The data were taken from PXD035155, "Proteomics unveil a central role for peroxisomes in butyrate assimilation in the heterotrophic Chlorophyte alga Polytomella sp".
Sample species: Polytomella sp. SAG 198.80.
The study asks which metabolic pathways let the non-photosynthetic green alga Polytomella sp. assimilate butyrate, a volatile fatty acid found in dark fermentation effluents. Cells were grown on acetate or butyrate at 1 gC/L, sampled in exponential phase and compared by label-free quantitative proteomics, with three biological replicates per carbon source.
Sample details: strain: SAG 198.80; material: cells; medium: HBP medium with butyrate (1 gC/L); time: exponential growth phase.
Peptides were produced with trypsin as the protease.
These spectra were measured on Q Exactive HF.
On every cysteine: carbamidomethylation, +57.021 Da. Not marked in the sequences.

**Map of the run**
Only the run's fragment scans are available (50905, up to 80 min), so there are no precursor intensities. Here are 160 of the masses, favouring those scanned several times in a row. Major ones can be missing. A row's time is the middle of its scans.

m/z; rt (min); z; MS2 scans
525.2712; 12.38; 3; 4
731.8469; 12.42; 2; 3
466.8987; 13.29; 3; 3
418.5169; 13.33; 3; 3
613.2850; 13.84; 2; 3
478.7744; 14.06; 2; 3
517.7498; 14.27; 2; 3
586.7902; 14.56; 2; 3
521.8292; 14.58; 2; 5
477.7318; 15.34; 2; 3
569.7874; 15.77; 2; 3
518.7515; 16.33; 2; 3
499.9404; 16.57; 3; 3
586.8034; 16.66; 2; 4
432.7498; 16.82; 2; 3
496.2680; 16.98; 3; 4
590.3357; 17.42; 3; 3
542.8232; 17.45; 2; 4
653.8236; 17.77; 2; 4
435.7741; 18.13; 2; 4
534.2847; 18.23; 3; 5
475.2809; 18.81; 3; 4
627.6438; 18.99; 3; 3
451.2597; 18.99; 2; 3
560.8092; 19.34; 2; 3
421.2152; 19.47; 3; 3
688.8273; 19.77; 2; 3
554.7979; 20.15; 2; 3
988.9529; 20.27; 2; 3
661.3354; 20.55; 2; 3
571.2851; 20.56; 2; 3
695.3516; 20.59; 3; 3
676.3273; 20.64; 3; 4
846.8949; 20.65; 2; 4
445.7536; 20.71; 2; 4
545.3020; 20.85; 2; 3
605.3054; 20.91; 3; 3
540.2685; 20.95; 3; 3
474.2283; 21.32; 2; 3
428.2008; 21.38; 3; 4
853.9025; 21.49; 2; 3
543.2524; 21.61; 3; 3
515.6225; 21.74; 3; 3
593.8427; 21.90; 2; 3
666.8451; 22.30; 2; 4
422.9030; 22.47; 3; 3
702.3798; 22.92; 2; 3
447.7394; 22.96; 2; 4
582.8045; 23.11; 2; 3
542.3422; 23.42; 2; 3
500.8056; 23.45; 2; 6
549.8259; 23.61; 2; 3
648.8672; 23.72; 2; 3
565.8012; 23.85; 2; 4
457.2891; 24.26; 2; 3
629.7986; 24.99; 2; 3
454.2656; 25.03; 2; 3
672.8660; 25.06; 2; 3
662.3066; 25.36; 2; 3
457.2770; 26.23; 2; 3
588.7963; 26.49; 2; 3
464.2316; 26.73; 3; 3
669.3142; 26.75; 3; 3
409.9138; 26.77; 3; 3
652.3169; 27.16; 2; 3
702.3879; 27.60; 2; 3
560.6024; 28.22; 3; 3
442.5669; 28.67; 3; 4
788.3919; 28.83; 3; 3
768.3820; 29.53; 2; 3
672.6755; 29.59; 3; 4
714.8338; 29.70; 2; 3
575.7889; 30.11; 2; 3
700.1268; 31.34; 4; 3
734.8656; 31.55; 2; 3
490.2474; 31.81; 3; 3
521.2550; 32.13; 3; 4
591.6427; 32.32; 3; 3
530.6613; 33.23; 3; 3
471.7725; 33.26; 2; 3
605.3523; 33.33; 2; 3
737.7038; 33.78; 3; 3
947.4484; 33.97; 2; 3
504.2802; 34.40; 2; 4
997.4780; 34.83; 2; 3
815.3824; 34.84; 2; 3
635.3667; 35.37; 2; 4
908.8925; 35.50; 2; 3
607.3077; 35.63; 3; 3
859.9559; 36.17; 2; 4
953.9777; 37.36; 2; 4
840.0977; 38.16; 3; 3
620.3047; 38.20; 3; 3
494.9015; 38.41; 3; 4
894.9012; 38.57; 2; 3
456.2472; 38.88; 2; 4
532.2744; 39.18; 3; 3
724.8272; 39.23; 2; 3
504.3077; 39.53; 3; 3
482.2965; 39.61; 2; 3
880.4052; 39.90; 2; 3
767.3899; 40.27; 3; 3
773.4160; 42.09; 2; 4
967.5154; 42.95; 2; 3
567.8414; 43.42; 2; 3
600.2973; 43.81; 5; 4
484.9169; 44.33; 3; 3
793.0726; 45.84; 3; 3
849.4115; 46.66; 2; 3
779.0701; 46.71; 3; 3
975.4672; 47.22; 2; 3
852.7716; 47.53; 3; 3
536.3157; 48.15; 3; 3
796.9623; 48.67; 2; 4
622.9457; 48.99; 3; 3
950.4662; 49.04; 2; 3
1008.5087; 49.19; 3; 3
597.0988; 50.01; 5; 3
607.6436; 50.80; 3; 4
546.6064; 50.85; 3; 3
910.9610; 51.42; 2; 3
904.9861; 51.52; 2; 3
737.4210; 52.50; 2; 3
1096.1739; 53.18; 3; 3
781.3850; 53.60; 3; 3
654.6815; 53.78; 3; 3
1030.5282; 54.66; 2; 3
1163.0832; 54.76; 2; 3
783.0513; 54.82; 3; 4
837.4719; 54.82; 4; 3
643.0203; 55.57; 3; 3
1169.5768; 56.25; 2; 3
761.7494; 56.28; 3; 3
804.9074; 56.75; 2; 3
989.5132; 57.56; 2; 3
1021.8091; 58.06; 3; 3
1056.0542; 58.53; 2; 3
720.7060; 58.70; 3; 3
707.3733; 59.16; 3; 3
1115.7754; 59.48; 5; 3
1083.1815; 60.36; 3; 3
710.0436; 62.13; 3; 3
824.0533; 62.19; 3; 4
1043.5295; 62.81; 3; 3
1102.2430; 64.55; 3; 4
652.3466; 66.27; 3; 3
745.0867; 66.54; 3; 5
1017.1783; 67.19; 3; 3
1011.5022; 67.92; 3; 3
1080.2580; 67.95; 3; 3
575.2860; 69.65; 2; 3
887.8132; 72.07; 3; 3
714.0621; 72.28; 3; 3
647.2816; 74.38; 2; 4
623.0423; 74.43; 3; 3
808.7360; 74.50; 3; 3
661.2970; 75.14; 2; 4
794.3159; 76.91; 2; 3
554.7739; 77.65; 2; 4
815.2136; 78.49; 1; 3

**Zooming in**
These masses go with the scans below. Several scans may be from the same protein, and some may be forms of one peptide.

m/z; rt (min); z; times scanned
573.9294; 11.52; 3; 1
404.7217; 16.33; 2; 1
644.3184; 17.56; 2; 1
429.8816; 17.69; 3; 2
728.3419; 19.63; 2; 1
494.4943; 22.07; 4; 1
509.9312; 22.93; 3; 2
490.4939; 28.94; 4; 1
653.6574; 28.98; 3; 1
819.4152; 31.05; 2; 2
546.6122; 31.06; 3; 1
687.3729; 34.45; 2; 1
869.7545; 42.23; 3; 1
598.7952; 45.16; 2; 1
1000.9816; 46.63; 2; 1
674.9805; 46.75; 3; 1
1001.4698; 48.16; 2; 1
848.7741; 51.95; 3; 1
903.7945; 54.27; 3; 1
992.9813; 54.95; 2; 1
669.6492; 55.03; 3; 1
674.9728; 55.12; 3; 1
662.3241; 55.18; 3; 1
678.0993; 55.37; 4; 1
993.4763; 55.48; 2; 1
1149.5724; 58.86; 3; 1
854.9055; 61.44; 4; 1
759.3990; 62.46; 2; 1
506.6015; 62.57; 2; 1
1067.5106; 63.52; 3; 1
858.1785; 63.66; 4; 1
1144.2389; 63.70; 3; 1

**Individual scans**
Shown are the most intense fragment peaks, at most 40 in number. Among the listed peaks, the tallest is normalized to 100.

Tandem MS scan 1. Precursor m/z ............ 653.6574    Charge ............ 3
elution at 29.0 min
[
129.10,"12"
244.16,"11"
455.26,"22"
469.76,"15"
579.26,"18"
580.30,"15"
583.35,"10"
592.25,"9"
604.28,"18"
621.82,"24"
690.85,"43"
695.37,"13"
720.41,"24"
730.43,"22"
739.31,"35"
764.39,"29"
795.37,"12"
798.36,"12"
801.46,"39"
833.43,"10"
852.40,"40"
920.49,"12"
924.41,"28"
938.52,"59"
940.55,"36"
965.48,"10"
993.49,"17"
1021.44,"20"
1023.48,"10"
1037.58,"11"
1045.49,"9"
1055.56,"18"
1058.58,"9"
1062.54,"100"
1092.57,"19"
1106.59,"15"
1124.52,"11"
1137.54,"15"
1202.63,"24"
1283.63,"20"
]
Peak identities:
- 244.16: y2
- 455.26: y4
- 583.35: y5
- 801.46: y7
- 938.52: y8
- 469.76: y8²⁺
- 1037.58: y9
- 690.85: y12²⁺
- 764.39: y13²⁺
- 579.26: b5
- 1021.44: b9
- 129.10: y1-H2O
Possible sequences:
1. DGMKFPDMVHAFKPNPK [99%]

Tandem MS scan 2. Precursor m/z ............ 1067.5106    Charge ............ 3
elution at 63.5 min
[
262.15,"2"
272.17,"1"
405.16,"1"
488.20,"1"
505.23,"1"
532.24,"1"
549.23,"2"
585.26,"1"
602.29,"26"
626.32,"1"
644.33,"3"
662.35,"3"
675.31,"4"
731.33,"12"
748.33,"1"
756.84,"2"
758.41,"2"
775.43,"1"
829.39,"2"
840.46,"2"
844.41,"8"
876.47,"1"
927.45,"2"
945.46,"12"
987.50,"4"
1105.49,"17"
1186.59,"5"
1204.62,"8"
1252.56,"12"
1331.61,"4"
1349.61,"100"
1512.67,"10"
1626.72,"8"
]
Peak identities:
- 262.15: y2
- 505.23: y4
- 602.29: y5
- 731.33: y6
- 844.41: y7
- 945.46: y8
- 1105.49: y9
- 1252.56: y10
- 1349.61: y11
- 675.31: y11²⁺
- 1512.67: y12
- 756.84: y12²⁺
- 1626.72: y13
- 662.35: b6
- 775.43: b7
- 876.47: b8
- 1204.62: b11
- 585.26: y5-NH3
- 927.45: y8-H2O
- 1331.61: y11-H2O
- 748.33: y12-NH3²⁺
- 532.24: b5-NH3
- 644.33: b6-H2O
- 758.41: b7-NH3
- 987.50: b9-H2O
- 1186.59: b11-H2O
- 405.16: int PFC
Possible sequences:
1. SSLFNLLTEQAVAAENYPFCTIEPNESR [99%]

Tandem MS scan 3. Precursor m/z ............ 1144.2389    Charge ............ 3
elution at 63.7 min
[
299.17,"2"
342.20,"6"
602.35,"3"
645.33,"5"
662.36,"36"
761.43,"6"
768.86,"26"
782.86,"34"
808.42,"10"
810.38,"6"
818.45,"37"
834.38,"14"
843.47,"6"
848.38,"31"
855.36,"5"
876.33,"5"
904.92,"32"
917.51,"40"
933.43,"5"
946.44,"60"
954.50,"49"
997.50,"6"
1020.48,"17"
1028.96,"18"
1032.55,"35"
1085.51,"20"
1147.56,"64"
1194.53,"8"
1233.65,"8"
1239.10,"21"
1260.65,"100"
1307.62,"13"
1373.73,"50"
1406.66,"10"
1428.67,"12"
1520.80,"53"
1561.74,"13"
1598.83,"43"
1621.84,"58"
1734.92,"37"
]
Peak identities:
- 662.36: y5
- 761.43: y6
- 818.45: y7
- 917.51: y8
- 1032.55: y9
- 1147.56: y10
- 1260.65: y11
- 1373.73: y12
- 1520.80: y13
- 1621.84: y14
- 1734.92: y15
- 342.20: b3
- 602.35: b5
- 954.50: b8
- 782.86: b13²⁺
- 848.38: b14²⁺
- 904.92: b15²⁺
- 1028.96: b17²⁺
- 1085.51: b18²⁺
- 645.33: y5-NH3
- 808.42: b7-H2O
- 946.44: b16-H2O²⁺
- 1020.48: b17-NH3²⁺
Possible sequences:
1. ILDFLSHQPESCHMLTFILDDVGVPLNYR at M+1 [99%]

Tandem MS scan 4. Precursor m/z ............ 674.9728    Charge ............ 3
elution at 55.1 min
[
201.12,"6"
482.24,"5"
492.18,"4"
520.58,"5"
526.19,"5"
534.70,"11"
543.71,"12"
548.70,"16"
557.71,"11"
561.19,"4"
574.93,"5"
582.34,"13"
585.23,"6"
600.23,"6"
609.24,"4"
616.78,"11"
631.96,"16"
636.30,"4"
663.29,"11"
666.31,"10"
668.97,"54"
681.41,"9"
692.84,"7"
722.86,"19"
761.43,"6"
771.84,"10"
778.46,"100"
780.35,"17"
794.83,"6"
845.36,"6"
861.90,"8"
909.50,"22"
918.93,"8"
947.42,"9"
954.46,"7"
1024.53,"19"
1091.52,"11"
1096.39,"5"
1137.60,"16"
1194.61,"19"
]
Peak identities: nothing assigned
Possible sequences: no peptide assigned

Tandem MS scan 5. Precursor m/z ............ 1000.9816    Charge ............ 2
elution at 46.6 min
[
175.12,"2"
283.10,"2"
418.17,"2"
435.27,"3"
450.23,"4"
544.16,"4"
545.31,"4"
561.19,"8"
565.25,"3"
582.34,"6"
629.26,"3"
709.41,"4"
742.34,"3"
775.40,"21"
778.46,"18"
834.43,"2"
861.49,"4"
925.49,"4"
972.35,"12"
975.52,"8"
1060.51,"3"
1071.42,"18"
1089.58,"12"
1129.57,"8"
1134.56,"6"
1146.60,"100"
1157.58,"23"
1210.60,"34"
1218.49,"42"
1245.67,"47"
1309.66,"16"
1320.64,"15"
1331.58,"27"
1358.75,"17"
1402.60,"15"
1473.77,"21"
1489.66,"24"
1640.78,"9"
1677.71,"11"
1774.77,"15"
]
Peak identities:
- 175.12: y1
- 435.27: y3
- 582.34: y4
- 778.46: y6
- 925.49: y7
- 1210.60: y10
- 1309.66: y11
- 861.49: y7-CH4SO
- 1089.58: y9-CH4SO
- 1146.60: y10-CH4SO
- 1245.67: y11-CH4SO
- 1358.75: y12-CH4SO
- 1473.77: y13-CH4SO
- 283.10: b3-H2O
- 561.19: b5-H2O
- 1402.60: b13-NH3
Possible sequences:
1. EGNYDLVGNNM[+15.9949]PVFFIR [90%]

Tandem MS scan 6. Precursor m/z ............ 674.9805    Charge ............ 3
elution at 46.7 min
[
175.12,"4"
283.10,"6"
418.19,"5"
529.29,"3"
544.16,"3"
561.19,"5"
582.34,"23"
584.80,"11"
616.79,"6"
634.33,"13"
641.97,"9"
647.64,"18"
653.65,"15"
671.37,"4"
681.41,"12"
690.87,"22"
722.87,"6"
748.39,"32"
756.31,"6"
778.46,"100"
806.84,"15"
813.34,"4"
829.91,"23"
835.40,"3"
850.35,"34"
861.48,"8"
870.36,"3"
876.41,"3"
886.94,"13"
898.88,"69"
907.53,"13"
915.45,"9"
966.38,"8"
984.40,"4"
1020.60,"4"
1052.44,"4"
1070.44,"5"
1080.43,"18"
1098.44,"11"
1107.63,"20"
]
Relative to scan 5, the neutral mass is about 21.97 Da heavier. The peaks in common include that scan's y1, y4 and y6.
Peak identities:
- 175.12: y1
- 582.34: y4
- 681.41: y5
- 778.46: y6
- 813.34: b7
- 870.36: b8
- 984.40: b9
- 1098.44: b10
- 283.10: b3-H2O
- 966.38: b9-H2O
- 1080.43: b10-H2O
- 653.65: parent-CH4SO³⁺
Possible sequences:
1. EGNYDLVGNNM[+15.9949]PVFFIR plus a sodium ion in place of a proton (+21.982 Da), site not determined [90%]

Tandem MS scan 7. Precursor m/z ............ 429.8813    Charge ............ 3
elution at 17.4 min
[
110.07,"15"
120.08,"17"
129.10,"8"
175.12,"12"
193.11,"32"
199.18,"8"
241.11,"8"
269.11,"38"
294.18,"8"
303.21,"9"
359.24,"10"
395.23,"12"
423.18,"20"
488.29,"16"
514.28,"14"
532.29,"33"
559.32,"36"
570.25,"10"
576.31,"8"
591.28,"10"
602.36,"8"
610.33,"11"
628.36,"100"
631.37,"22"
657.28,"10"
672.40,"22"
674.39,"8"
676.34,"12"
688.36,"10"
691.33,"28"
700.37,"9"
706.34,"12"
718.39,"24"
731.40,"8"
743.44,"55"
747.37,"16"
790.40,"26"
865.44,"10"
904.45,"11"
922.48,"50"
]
Peak identities:
- 294.18: y2
- 395.23: y3
- 532.29: y4
- 631.37: y5
- 718.39: y6
- 865.44: y7
- 922.48: y8
- 269.11: b2
- 423.18: b4
- 570.25: b5
- 657.28: b6
- 129.10: y1-H2O
- 514.28: y4-H2O
- 700.37: y6-H2O
- 904.45: y8-H2O
- 241.11: a2
- 110.07: imm. H
- 120.08: imm. F
Possible sequences:
1. HMPGFSVHTFK [99%]

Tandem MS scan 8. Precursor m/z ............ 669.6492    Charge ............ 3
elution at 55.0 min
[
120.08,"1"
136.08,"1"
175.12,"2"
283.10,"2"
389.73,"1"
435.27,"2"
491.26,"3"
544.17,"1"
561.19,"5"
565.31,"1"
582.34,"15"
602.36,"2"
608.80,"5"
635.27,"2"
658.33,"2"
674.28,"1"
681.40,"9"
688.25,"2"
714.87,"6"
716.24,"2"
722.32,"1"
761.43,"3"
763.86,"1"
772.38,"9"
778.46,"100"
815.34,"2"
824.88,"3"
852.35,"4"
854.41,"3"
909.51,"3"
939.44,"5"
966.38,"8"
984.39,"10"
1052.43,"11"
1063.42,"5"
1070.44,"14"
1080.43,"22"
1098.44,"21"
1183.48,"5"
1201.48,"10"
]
Peak identities: nothing assigned
Possible sequences: unidentified

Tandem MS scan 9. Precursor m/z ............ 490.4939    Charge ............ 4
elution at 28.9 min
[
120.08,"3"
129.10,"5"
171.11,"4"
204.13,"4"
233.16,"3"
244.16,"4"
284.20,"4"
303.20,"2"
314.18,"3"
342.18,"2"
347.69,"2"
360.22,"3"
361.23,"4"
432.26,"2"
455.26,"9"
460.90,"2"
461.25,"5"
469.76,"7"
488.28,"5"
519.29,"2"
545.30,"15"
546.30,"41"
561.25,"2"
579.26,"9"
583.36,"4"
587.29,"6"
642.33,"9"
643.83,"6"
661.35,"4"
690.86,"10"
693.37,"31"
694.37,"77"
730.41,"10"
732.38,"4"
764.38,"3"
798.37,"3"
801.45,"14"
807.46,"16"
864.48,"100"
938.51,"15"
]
The same neutral mass as scan 1, in a different charge state and at about the same time. Recurring here: scan 1's y2, y4, y5, y7, y8, y8²⁺, y12²⁺ and y13²⁺.
Peak identities:
- 244.16: y2
- 455.26: y4
- 583.36: y5
- 730.41: y6
- 801.45: y7
- 938.51: y8
- 469.76: y8²⁺
- 519.29: y9²⁺
- 642.33: y11²⁺
- 690.86: y12²⁺
- 460.90: y12³⁺
- 764.38: y13²⁺
- 579.26: b5
- 129.10: y1-H2O
- 461.25: y8-NH3²⁺
- 561.25: b5-H2O
- 120.08: imm. F
Possible sequences:
1. DGMKFPDMVHAFKPNPK [99%]

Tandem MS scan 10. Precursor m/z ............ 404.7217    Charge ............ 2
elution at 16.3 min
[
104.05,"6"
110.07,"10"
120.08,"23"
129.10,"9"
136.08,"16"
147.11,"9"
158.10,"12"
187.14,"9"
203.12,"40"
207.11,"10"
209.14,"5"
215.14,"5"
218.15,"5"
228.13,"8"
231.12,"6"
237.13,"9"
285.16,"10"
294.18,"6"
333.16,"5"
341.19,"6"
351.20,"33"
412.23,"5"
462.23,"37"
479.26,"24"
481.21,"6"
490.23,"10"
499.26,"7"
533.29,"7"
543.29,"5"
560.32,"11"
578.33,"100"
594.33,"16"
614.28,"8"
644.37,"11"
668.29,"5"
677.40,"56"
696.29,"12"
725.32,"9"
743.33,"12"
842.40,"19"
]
Peak identities:
- 147.11: y1
- 294.18: y2
- 351.20: y3
- 479.26: y4
- 578.33: y5
- 677.40: y6
- 231.12: b2
- 129.10: y1-H2O
- 462.23: y4-NH3
- 203.12: a2
- 228.13: int VQ
- 285.16: int VQG
- 333.16: int QGF
- 104.05: imm. M
- 120.08: imm. F
Possible sequences:
1. MVVQGFK [99%]

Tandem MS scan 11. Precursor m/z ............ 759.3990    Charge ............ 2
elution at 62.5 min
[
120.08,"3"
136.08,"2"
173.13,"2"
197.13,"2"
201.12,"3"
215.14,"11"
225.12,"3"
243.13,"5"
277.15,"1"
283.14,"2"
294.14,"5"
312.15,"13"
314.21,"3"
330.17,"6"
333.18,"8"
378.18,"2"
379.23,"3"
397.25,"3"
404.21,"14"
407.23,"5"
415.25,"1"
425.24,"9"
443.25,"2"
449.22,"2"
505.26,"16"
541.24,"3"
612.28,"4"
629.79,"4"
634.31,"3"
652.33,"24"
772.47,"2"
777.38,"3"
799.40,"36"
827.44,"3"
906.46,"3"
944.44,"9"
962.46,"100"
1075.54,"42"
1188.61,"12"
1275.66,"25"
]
Peak identities:
- 333.18: y3
- 404.21: y4
- 505.26: y5
- 652.33: y6
- 799.40: y7
- 962.46: y8
- 1075.54: y9
- 1275.66: y11
- 243.13: b2
- 330.17: b3
- 443.25: b4
- 634.31: y6-H2O
- 944.44: y8-H2O
- 225.12: b2-H2O
- 312.15: b3-H2O
- 425.24: b4-H2O
- 215.14: a2
- 415.25: a4
- 173.13: int LS-CO
- 201.12: int LS
- 277.15: int IY
- 314.21: int LSL
- 120.08: imm. F
- 136.08: imm. Y
Possible sequences:
1. ELSLIYFFTAGEK [99%]

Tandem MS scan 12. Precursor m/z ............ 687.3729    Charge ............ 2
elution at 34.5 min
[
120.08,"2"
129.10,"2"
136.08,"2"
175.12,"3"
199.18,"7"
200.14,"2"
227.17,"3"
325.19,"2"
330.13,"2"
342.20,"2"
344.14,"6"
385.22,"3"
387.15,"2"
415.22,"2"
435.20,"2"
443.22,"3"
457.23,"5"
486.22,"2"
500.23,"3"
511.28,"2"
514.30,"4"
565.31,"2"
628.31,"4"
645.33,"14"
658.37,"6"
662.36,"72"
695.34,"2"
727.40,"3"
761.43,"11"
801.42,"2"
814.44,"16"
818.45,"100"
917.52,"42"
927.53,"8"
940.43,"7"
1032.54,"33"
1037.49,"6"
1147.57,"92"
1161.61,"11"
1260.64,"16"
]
Peak identities:
- 175.12: y1
- 565.31: y4
- 662.36: y5
- 761.43: y6
- 818.45: y7
- 917.52: y8
- 1032.54: y9
- 1147.57: y10
- 1260.64: y11
- 227.17: b2
- 342.20: b3
- 457.23: b4
- 435.20: y3-NH3
- 645.33: y5-NH3
- 801.42: y7-NH3
- 199.18: a2
- 325.19: int PLN
- 330.13: int DDV
- 344.14: int LDD
- 387.15: int DDVG
- 136.08: imm. Y
Possible sequences:
1. ILDDVGVPLNYR [99%]

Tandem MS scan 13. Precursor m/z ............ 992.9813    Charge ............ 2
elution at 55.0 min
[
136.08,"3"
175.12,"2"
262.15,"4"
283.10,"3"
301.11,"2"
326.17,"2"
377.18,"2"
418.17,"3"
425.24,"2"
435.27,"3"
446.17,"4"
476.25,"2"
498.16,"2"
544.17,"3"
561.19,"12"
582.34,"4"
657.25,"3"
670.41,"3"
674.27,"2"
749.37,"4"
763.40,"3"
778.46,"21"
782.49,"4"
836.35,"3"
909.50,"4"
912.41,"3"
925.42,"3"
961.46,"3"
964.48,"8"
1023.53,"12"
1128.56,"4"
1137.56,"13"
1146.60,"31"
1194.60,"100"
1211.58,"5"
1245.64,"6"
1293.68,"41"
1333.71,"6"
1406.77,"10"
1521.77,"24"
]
Compared with scan 5, this peptide measures about 16.00 Da lighter. Recurring here: scan 5's y1, y3, y4 and y6. Shifted by that mass: that scan's y7 to 909.50, y10 to 1194.60, y11 to 1293.68.
Peak identities:
- 175.12: y1
- 435.27: y3
- 582.34: y4
- 778.46: y6
- 909.50: y7
- 1194.60: y10
- 1293.68: y11
- 1406.77: y12
- 1521.77: y13
- 301.11: b3
- 283.10: b3-H2O
- 446.17: b4-H2O
- 561.19: b5-H2O
- 674.27: b6-H2O
- 136.08: imm. Y
Possible sequences:
1. EGNYDLVGNNMPVFFIR [99%]

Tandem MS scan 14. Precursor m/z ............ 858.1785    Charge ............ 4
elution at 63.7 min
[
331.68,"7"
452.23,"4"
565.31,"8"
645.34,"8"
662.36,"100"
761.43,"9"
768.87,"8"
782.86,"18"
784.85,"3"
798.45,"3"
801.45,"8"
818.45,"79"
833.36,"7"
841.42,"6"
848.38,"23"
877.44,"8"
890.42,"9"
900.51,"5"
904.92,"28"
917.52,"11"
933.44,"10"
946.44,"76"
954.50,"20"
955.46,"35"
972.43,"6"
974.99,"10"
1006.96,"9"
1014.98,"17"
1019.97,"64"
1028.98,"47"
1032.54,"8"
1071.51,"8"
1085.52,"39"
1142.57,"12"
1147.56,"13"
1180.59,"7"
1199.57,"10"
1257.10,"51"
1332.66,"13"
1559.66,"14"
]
Relative to scan 12, the neutral mass is about 2055.95 Da heavier. Shared peaks include that scan's y4, y5, y6, y7, y8, y9 and y10.
Peak identities:
- 452.23: y3
- 565.31: y4
- 662.36: y5
- 331.68: y5²⁺
- 761.43: y6
- 818.45: y7
- 917.52: y8
- 1032.54: y9
- 1147.56: y10
- 954.50: b8
- 1180.59: b10
- 782.86: b13²⁺
- 848.38: b14²⁺
- 904.92: b15²⁺
- 955.46: b16²⁺
- 1028.98: b17²⁺
- 1085.52: b18²⁺
- 1199.57: b20²⁺
- 1257.10: b21²⁺
- 645.34: y5-NH3
- 946.44: b16-H2O²⁺
- 1019.97: b17-H2O²⁺
Possible sequences:
1. ILDFLSHQPESCHMLTFILDDVGVPLNYR [99%]

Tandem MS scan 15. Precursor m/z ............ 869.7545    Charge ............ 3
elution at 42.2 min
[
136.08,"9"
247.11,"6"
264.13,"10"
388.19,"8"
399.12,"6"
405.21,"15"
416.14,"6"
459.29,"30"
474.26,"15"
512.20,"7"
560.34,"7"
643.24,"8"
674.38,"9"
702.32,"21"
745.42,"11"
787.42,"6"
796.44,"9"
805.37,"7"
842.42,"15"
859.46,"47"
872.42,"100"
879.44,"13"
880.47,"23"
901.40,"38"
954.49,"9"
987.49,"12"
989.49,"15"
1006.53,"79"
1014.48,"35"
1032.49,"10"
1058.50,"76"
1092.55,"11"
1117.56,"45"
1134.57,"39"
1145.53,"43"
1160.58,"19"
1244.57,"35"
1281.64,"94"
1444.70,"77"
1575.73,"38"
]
Peak identities:
- 459.29: y4
- 560.34: y5
- 674.38: y6
- 745.42: y7
- 859.46: y8
- 1006.53: y9
- 1134.57: y10
- 1281.64: y11
- 1444.70: y12
- 405.21: b3
- 1032.49: b9
- 989.49: y9-NH3
- 1117.56: y10-NH3
- 388.19: b3-NH3
- 901.40: b8-H2O
- 1014.48: b9-H2O
- 1145.53: b10-H2O
- 264.13: a2
- 416.14: int QDGD
- 136.08: imm. Y
Possible sequences:
1. QYLVQDGDIMYFQFNANTPSKK [99%]

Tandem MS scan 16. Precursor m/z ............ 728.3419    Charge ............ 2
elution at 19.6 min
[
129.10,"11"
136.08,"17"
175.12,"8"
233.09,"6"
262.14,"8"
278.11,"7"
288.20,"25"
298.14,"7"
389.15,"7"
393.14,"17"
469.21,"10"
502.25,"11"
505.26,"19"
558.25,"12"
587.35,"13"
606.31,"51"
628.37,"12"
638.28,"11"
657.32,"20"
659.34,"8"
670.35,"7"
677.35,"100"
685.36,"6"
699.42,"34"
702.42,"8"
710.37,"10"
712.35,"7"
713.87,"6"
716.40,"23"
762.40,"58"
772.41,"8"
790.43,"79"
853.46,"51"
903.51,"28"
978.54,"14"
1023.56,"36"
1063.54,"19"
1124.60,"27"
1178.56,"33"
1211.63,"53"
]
Peak identities:
- 262.14: y2
- 505.26: y5
- 606.31: y6
- 677.35: y7
- 790.43: y8
- 903.51: y9
- 1063.54: y10
- 1178.56: y11
- 278.11: b2
- 393.14: b3
- 129.10: y1-H2O
- 659.34: y7-H2O
- 772.41: y8-H2O
- 136.08: imm. Y
Possible sequences:
1. YNDCLIATGSVDK [99%]

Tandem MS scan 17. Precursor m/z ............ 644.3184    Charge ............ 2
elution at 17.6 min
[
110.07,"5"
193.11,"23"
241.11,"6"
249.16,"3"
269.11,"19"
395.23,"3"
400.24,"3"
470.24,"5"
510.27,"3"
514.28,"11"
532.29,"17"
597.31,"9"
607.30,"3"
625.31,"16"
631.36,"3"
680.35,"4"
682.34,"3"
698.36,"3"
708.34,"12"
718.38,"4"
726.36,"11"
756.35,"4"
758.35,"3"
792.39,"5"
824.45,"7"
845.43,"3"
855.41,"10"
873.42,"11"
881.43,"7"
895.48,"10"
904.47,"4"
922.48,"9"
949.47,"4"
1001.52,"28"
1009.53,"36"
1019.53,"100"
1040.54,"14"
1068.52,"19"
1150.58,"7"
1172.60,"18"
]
Same neutral mass as scan 7, in a different charge state and at about the same time. Recurring here: that scan's b2, y3, y4, y5, y6 and y8.
Peak identities:
- 395.23: y3
- 532.29: y4
- 631.36: y5
- 718.38: y6
- 922.48: y8
- 1019.53: y9
- 510.27: y9²⁺
- 1150.58: y10
- 269.11: b2
- 756.35: b7
- 514.28: y4-H2O
- 904.47: y8-H2O
- 1001.52: y9-H2O
- 241.11: a2
- 625.31: int PGFSVH
- 110.07: imm. H
Possible sequences:
1. HMPGFSVHTFK [99%]

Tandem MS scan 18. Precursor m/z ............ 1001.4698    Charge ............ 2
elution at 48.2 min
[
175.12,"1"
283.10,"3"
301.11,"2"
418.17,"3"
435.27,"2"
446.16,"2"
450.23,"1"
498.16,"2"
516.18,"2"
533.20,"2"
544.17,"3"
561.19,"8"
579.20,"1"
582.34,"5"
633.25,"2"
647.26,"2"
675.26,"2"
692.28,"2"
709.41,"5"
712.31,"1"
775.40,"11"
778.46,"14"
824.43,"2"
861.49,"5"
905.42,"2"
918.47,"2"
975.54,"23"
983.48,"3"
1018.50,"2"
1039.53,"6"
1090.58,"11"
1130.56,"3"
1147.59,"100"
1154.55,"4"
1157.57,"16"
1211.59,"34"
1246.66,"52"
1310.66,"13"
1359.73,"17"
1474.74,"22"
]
Against scan 5, this peptide measures about 0.98 Da heavier. Recurring here: scan 5's y1, y3, y4 and y6. Shifted by that mass: that scan's y10 to 1211.59, y11 to 1310.66.
Peak identities:
- 175.12: y1
- 435.27: y3
- 582.34: y4
- 778.46: y6
- 1039.53: y8
- 1154.55: y9
- 1211.59: y10
- 1310.66: y11
- 301.11: b3
- 579.20: b5
- 692.28: b6
- 975.54: y8-CH4SO
- 1147.59: y10-CH4SO
- 1246.66: y11-CH4SO
- 1359.73: y12-CH4SO
- 283.10: b3-H2O
- 446.16: b4-H2O
- 561.19: b5-H2O
- 675.26: b6-NH3
Possible sequences:
1. EGNYDLVGN[+0.9840]NM[+15.9949]PVFFIR [95%]

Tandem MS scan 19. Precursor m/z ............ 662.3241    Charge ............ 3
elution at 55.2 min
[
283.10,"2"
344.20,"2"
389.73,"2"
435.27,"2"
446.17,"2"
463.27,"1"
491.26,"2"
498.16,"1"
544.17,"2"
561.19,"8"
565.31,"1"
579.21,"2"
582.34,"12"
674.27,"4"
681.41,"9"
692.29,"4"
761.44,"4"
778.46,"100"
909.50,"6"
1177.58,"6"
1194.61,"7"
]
The same neutral mass as scan 13, in a different charge state and at about the same time. The peaks in common include scan 13's y3, y4, y6, y7 and y10.
Peak identities:
- 435.27: y3
- 582.34: y4
- 681.41: y5
- 778.46: y6
- 389.73: y6²⁺
- 909.50: y7
- 1194.61: y10
- 579.21: b5
- 692.29: b6
- 565.31: y4-NH3
- 761.44: y6-NH3
- 1177.58: y10-NH3
- 283.10: b3-H2O
- 446.17: b4-H2O
- 561.19: b5-H2O
- 674.27: b6-H2O
- 344.20: int PVF
- 491.26: int PVFF
Possible sequences:
1. EGNYDLVGNNMPVFFIR [99%]

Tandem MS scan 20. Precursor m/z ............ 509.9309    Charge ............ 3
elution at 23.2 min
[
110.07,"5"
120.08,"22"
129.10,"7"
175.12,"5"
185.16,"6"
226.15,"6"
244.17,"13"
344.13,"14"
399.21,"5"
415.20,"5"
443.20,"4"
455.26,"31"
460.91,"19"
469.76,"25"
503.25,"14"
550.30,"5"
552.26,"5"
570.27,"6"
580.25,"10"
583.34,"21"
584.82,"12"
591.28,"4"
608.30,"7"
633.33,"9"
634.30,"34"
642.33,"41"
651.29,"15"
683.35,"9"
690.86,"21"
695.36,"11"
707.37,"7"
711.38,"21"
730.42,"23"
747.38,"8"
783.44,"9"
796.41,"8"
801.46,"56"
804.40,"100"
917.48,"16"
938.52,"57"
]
Relative to scan 9, this peptide measures about 431.18 Da lighter. Recurring here: that scan's y2, y4, y6, y7, y8, y8²⁺, y11²⁺ and y12²⁺.
Peak identities:
- 244.17: y2
- 455.26: y4
- 730.42: y6
- 801.46: y7
- 938.52: y8
- 469.76: y8²⁺
- 584.82: y10²⁺
- 642.33: y11²⁺
- 690.86: y12²⁺
- 129.10: y1-H2O
- 226.15: y2-H2O
- 633.33: y11-H2O²⁺
- 634.30: b11-NH3²⁺
- 344.13: int PDM
- 443.20: int PDMV
- 580.25: int PDMVH
- 651.29: int PDMVHA
- 110.07: imm. H
- 120.08: imm. F
Possible sequences:
1. FPDMVHAFKPNPK [99%]

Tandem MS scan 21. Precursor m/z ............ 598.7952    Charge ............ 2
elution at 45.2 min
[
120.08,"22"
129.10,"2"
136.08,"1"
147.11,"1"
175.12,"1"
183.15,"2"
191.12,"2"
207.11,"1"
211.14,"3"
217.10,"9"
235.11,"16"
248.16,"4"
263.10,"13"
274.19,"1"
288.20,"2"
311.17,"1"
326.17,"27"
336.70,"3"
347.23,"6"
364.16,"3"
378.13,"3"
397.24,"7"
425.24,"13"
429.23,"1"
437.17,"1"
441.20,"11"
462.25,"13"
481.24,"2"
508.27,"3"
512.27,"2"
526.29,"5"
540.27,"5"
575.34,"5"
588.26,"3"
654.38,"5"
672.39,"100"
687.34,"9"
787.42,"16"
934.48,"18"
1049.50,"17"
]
Peak identities:
- 147.11: y1
- 248.16: y2
- 347.23: y3
- 462.25: y4
- 575.34: y5
- 672.39: y6
- 336.70: y6²⁺
- 787.42: y7
- 934.48: y8
- 1049.50: y9
- 263.10: b2
- 129.10: y1-H2O
- 654.38: y6-H2O
- 235.11: a2
- 183.15: int PL-CO
- 211.14: int PL
- 326.17: int DPL
- 378.13: int DFD
- 425.24: int PLDV
- 429.23: int LDVT
- 441.20: int DPLD
- 526.29: int PLDVT
- 120.08: imm. F
Possible sequences:
1. FDFDPLDVTK [99%]

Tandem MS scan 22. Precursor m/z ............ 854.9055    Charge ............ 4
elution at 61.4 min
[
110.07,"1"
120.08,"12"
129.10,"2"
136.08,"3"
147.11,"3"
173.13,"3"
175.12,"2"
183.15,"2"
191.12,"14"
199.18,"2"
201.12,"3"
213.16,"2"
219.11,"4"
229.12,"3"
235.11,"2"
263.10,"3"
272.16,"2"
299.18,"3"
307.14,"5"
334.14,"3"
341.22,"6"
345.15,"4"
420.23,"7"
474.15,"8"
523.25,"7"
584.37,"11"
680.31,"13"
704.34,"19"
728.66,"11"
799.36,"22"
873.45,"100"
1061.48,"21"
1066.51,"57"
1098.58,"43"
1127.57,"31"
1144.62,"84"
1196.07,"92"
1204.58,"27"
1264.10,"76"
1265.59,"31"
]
Peak identities:
- 147.11: y1
- 307.14: y2
- 420.23: y3
- 680.31: y5
- 873.45: y14²⁺
- 1264.10: y21²⁺
- 219.11: b2
- 334.14: b3
- 129.10: y1-H2O
- 191.12: a2
- 474.15: int DNDE
- 110.07: imm. H
- 120.08: imm. F
Possible sequences:
1. AFDNDEVVHVDDSIDPIRDLETIQMELCK [90%]

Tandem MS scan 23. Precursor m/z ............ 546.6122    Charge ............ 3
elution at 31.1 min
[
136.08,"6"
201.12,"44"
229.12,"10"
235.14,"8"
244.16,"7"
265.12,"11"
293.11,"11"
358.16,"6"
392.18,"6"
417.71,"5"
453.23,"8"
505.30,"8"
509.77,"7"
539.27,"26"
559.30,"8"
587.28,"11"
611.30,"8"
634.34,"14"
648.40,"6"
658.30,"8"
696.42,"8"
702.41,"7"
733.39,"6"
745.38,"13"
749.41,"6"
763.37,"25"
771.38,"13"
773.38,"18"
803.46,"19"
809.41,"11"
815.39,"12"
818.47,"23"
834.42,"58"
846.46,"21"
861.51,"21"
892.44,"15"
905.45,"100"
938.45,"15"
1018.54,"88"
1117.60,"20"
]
Peak identities:
- 505.30: y4
- 634.34: y5
- 763.37: y6
- 834.42: y7
- 417.71: y7²⁺
- 905.45: y8
- 453.23: y8²⁺
- 1018.54: y9
- 509.77: y9²⁺
- 1117.60: y10
- 559.30: y10²⁺
- 229.12: b2
- 358.16: b3
- 745.38: y6-H2O
- 201.12: a2
- 265.12: int EY-CO
- 293.11: int EY
- 392.18: int EYV
- 136.08: imm. Y
Possible sequences:
1. DLEYVLAAEEKETK [99%]

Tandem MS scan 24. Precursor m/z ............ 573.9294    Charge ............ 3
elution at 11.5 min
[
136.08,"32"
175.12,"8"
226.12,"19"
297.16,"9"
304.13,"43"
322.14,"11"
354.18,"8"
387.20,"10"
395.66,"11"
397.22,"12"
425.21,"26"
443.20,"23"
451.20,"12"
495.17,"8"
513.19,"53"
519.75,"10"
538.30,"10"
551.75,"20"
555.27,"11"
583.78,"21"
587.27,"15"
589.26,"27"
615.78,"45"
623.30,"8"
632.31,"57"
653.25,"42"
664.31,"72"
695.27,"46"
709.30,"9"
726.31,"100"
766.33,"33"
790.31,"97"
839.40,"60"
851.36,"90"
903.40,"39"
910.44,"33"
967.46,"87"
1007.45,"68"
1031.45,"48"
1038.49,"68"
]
Peak identities:
- 175.12: y1
- 451.20: y3
- 653.25: y5
- 790.31: y6
- 395.66: y6²⁺
- 903.40: y7
- 1031.45: y9
- 551.75: y10²⁺
- 587.27: y11²⁺
- 615.78: y12²⁺
- 664.31: y13²⁺
- 322.14: b3
- 387.20: y3-CH4SO
- 589.26: y5-CH4SO
- 726.31: y6-CH4SO
- 839.40: y7-CH4SO
- 910.44: y8-CH4SO
- 967.46: y9-CH4SO
- 1038.49: y10-CH4SO
- 519.75: y10-CH4SO²⁺
- 555.27: y11-CH4SO²⁺
- 583.78: y12-CH4SO²⁺
- 632.31: y13-CH4SO²⁺
- 304.13: b3-H2O
- 226.12: int APG
- 297.16: int APGA
- 354.18: int PGAAG
- 425.21: int PGAAGA
- 136.08: imm. Y
Possible sequences:
1. GTYAPGAAGAIHSDM[+15.9949]ER [99%]

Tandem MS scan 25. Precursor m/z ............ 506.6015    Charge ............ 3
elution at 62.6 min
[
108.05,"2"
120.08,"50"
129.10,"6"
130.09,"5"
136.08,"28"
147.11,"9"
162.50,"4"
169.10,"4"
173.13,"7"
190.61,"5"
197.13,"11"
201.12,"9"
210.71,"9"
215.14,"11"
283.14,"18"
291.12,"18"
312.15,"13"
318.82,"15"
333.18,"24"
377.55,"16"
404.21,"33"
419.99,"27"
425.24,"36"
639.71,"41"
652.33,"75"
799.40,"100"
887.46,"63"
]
The same neutral mass as scan 11, in a different charge state and at about the same time. Shared peaks include that scan's y3, y4, y6 and y7.
Peak identities:
- 147.11: y1
- 333.18: y3
- 404.21: y4
- 652.33: y6
- 799.40: y7
- 129.10: y1-H2O
- 130.09: y1-NH3
- 312.15: b3-H2O
- 425.24: b4-H2O
- 215.14: a2
- 173.13: int LS-CO
- 201.12: int LS
- 120.08: imm. F
- 136.08: imm. Y
Possible sequences:
1. ELSLIYFFTAGEK [90%]

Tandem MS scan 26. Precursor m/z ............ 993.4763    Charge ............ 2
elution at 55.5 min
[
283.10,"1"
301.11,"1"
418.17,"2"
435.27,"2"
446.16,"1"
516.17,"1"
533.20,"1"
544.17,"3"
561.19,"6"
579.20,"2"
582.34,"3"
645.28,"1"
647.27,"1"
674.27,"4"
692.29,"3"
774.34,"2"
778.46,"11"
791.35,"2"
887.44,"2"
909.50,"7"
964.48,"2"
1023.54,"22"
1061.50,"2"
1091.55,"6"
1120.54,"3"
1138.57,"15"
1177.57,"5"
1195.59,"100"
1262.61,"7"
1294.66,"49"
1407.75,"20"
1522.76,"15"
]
Against scan 19, the neutral mass is about 0.99 Da heavier. The peaks in common include that scan's b5, b6, y3, y4, y6 and y7. Moved by the same mass: scan 19's y10 to 1195.59.
Peak identities:
- 435.27: y3
- 582.34: y4
- 778.46: y6
- 909.50: y7
- 1023.54: y8
- 1138.57: y9
- 1195.59: y10
- 1294.66: y11
- 1407.75: y12
- 1522.76: y13
- 301.11: b3
- 579.20: b5
- 692.29: b6
- 791.35: b7
- 283.10: b3-H2O
- 446.16: b4-H2O
- 561.19: b5-H2O
- 674.27: b6-H2O
- 774.34: b7-NH3
Possible sequences:
1. EGNYDLVGN[+0.9840]NMPVFFIR [98%]

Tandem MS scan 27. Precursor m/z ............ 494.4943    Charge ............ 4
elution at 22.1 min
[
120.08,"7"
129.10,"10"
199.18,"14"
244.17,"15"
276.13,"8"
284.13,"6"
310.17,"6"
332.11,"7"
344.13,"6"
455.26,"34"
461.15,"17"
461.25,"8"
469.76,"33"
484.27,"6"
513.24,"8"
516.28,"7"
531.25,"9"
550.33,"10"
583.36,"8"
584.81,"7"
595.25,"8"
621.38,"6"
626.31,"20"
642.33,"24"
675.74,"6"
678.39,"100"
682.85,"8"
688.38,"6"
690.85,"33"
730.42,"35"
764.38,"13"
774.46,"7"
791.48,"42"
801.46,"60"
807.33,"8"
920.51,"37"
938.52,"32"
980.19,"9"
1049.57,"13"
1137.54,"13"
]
Compared with scan 1, the neutral mass is about 16.00 Da heavier. The peaks in common include that scan's y2, y4, y5, y7, y8, y8²⁺, y12²⁺ and y13²⁺. Shifted by that mass: scan 1's b5 to 595.25.
Peak identities:
- 244.17: y2
- 455.26: y4
- 583.36: y5
- 730.42: y6
- 801.46: y7
- 938.52: y8
- 469.76: y8²⁺
- 584.81: y10²⁺
- 642.33: y11²⁺
- 690.85: y12²⁺
- 764.38: y13²⁺
- 595.25: b5
- 807.33: b7
- 129.10: y1-H2O
- 461.25: y8-NH3²⁺
- 531.25: b5-CH4SO
- 344.13: int PDM
- 484.27: int HAFK
- 120.08: imm. F
Possible sequences:
1. DGM[+15.9949]KFPDMVHAFKPNPK [99%]

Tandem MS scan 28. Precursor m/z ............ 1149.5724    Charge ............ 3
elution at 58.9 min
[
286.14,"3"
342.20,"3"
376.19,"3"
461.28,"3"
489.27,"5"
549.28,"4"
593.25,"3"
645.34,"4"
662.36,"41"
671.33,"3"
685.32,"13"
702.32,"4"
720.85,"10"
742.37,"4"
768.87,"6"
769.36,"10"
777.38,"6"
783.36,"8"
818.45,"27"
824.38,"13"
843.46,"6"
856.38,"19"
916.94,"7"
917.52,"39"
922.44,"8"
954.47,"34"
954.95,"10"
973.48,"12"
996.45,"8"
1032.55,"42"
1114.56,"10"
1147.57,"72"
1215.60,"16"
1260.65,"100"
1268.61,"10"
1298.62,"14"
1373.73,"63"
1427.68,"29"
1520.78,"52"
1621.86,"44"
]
Peak identities:
- 662.36: y5
- 818.45: y7
- 917.52: y8
- 1032.55: y9
- 1147.57: y10
- 1260.65: y11
- 1373.73: y12
- 1621.86: y14
- 342.20: b3
- 489.27: b4
- 1427.68: b12
- 856.38: b14²⁺
- 645.34: y5-NH3
- 954.95: b16-NH3²⁺
- 376.19: int LDF
Possible sequences:
1. ILDFLSHQPESCHM[+15.9949]LTFILDDVGVPLNYR at M+1 [85%]

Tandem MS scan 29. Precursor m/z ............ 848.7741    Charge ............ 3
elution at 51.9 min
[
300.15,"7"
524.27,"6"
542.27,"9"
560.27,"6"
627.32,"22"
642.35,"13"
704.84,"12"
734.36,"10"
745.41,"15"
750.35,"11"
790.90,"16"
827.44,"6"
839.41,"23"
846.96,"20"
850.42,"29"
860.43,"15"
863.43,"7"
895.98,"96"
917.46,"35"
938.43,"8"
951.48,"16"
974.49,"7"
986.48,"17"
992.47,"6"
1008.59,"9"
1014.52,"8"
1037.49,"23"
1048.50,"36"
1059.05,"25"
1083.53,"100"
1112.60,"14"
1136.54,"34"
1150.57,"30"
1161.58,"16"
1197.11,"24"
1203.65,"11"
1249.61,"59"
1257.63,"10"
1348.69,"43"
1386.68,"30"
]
Peak identities:
- 524.27: y4
- 839.41: y7
- 986.48: y8
- 1083.53: y9
- 542.27: y9²⁺
- 1150.57: b11
- 1249.61: b12
- 1348.69: b13
- 734.36: y6-H2O
- 1014.52: y19-NH3²⁺
- 560.27: int PFSVE
Possible sequences:
1. IVTWVNEHGGGVVIPFSVEFETK [90%]

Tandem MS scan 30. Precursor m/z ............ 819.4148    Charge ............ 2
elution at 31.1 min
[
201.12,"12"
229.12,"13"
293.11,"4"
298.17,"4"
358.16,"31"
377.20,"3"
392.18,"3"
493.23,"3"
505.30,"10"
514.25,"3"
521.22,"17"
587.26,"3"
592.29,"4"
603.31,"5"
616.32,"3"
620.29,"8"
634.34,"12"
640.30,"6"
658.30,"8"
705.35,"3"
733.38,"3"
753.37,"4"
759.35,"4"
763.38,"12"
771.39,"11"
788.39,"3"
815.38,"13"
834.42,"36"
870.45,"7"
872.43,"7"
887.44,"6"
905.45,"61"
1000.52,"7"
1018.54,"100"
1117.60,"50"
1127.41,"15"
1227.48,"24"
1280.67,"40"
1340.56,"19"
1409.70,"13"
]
Same neutral mass as scan 23, at another charge and at about the same time. Shared peaks include that scan's b3, y4, y5, y6, y7, y8, y9 and y10.
Peak identities:
- 377.20: y3
- 505.30: y4
- 634.34: y5
- 763.38: y6
- 834.42: y7
- 905.45: y8
- 1018.54: y9
- 1117.60: y10
- 1280.67: y11
- 1409.70: y12
- 705.35: y12²⁺
- 229.12: b2
- 358.16: b3
- 521.22: b4
- 620.29: b5
- 733.38: b6
- 616.32: y5-H2O
- 887.44: y8-H2O
- 1000.52: y9-H2O
- 201.12: a2
- 493.23: a4
- 592.29: a5
- 293.11: int EY
- 392.18: int EYV
Possible sequences:
1. DLEYVLAAEEKETK [99%]

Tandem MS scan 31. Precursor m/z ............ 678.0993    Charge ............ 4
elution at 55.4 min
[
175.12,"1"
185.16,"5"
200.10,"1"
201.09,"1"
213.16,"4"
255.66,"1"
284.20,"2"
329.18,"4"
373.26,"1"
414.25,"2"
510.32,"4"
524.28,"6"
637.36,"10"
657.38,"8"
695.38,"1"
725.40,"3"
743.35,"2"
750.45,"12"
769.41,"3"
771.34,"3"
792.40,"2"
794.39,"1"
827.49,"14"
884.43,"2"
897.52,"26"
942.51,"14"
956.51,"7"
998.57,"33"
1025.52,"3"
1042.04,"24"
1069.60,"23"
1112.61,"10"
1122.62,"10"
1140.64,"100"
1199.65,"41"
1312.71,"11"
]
Peak identities:
- 175.12: y1
- 373.26: y3
- 510.32: y4
- 255.66: y4²⁺
- 657.38: y5
- 827.49: y7
- 414.25: y7²⁺
- 942.51: y8
- 1199.65: y11
- 725.40: y13²⁺
- 956.51: y17²⁺
- 1042.04: y19²⁺
- 200.10: b3
- 884.43: b19²⁺
Possible sequences:
1. GAAEGAGLGNN[+0.9840]FLSHISAVDGIFHVVR [75%]
2. GAAEGAGLGN[+0.9840]NFLSHISAVDGIFHVVR [5%]

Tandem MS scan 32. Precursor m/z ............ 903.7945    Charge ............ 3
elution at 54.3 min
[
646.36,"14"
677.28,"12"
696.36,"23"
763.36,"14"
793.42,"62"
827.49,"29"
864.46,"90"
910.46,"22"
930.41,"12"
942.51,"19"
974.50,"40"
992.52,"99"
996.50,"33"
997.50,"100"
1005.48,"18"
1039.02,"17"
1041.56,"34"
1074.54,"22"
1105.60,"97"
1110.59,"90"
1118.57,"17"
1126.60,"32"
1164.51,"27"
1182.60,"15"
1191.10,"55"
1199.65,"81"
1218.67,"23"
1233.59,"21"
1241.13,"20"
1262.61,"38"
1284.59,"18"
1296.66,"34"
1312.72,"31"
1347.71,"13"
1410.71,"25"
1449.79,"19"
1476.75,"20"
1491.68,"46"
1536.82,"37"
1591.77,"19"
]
Peak identities:
- 827.49: y7
- 942.51: y8
- 1041.56: y9
- 1199.65: y11
- 1312.72: y12
- 1449.79: y13
- 1536.82: y14
- 1191.10: y23²⁺
- 1118.57: y21-NH3²⁺
- 1182.60: y23-NH3²⁺
Possible sequences:
1. GAAEGAGLGNN[+0.9840]FLSHISAVDGIFHVVR [30%]
2. GAAEGAGLGN[+0.9840]NFLSHISAVDGIFHVVR [30%]
3. GAAEGAGLGNNFLSHISAVDGIFHVVR at M+1 [30%]

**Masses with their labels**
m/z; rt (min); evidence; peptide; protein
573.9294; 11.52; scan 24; GTYAPGAAGAIHSDM[+15.9949]ER; Obg-like ATPase homolog (A0A7S0UYI7)
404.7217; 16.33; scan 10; MVVQGFK; Obg-like ATPase homolog (A0A7S0UYI7)
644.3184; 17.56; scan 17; HMPGFSVHTFK; catalase (A0A7S0VC05)
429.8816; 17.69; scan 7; HMPGFSVHTFK; catalase (A0A7S0VC05)
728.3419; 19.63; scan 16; YNDCLIATGSVDK; Peroxin-7 (A0A7S0V849)
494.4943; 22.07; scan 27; DGM[+15.9949]KFPDMVHAFKPNPK; catalase (A0A7S0VC05)
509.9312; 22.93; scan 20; FPDMVHAFKPNPK; catalase (A0A7S0VC05)
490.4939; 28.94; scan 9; DGMKFPDMVHAFKPNPK; catalase (A0A7S0VC05)
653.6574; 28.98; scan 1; DGMKFPDMVHAFKPNPK; catalase (A0A7S0VC05)
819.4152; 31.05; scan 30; DLEYVLAAEEKETK; Obg-like ATPase homolog (A0A7S0UYI7)
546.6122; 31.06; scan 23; DLEYVLAAEEKETK; Obg-like ATPase homolog (A0A7S0UYI7)
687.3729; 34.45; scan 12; ILDDVGVPLNYR; catalase (A0A7S0VC05)
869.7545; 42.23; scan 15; QYLVQDGDIMYFQFNANTPSKK; Obg-like ATPase homolog (A0A7S0UYI7)
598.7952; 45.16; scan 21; FDFDPLDVTK; catalase (A0A7S0VC05)
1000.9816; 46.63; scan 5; EGNYDLVGNNM[+15.9949]PVFFIR; catalase (A0A7S0VC05)
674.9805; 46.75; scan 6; EGNYDLVGNNM[+15.9949]PVFFIR + a sodium ion in place of a proton (+21.982 Da) (site open); catalase (A0A7S0VC05)
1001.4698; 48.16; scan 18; EGNYDLVGN[+0.9840]NM[+15.9949]PVFFIR; catalase (A0A7S0VC05)
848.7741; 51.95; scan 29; IVTWVNEHGGGVVIPFSVEFETK; Obg-like ATPase homolog (A0A7S0UYI7)
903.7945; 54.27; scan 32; GAAEGAGLGNN[+0.9840]FLSHISAVDGIFHVVR (uncertain); Obg-like ATPase homolog (A0A7S0UYI7)
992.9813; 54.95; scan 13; EGNYDLVGNNMPVFFIR; catalase (A0A7S0VC05)
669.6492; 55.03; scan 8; not assigned; -
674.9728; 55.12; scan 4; not assigned; -
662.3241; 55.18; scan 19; EGNYDLVGNNMPVFFIR; catalase (A0A7S0VC05)
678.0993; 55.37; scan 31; GAAEGAGLGNN[+0.9840]FLSHISAVDGIFHVVR (site uncertain); Obg-like ATPase homolog (A0A7S0UYI7)
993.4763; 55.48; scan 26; EGNYDLVGN[+0.9840]NMPVFFIR; catalase (A0A7S0VC05)
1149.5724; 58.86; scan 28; ILDFLSHQPESCHM[+15.9949]LTFILDDVGVPLNYR at M+1; catalase (A0A7S0VC05)
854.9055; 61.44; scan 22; AFDNDEVVHVDDSIDPIRDLETIQMELCK; Obg-like ATPase homolog (A0A7S0UYI7)
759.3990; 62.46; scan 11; ELSLIYFFTAGEK; Obg-like ATPase homolog (A0A7S0UYI7)
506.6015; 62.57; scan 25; ELSLIYFFTAGEK; Obg-like ATPase homolog (A0A7S0UYI7)
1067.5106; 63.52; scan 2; SSLFNLLTEQAVAAENYPFCTIEPNESR; Obg-like ATPase homolog (A0A7S0UYI7)
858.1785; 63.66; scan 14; ILDFLSHQPESCHMLTFILDDVGVPLNYR; catalase (A0A7S0VC05)
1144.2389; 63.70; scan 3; ILDFLSHQPESCHMLTFILDDVGVPLNYR at M+1; catalase (A0A7S0VC05)

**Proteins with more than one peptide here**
- Scans 1, 3, 5, 6, 7, 9, 12, 13, 14, 17, 18, 19, 20, 21, 26, 27 and 28: 7 peptides of catalase (PPAR00522_LOCUS17514, A0A7S0VC05, Polytomella parva). These scans cover residues 17-50, 59-98 and 170-179 of its 185 residues.
- Scans 2, 10, 11, 15, 22, 23, 24, 25, 29, 30, 31 and 32: 9 peptides of Obg-like ATPase homolog (PPAR00522_LOCUS8936, A0A7S0UYI7, Polytomella parva). These scans cover residues 38-65, 101-156, 158-171, 250-272, 299-318, 328-344 and 381-402 of its 402 residues.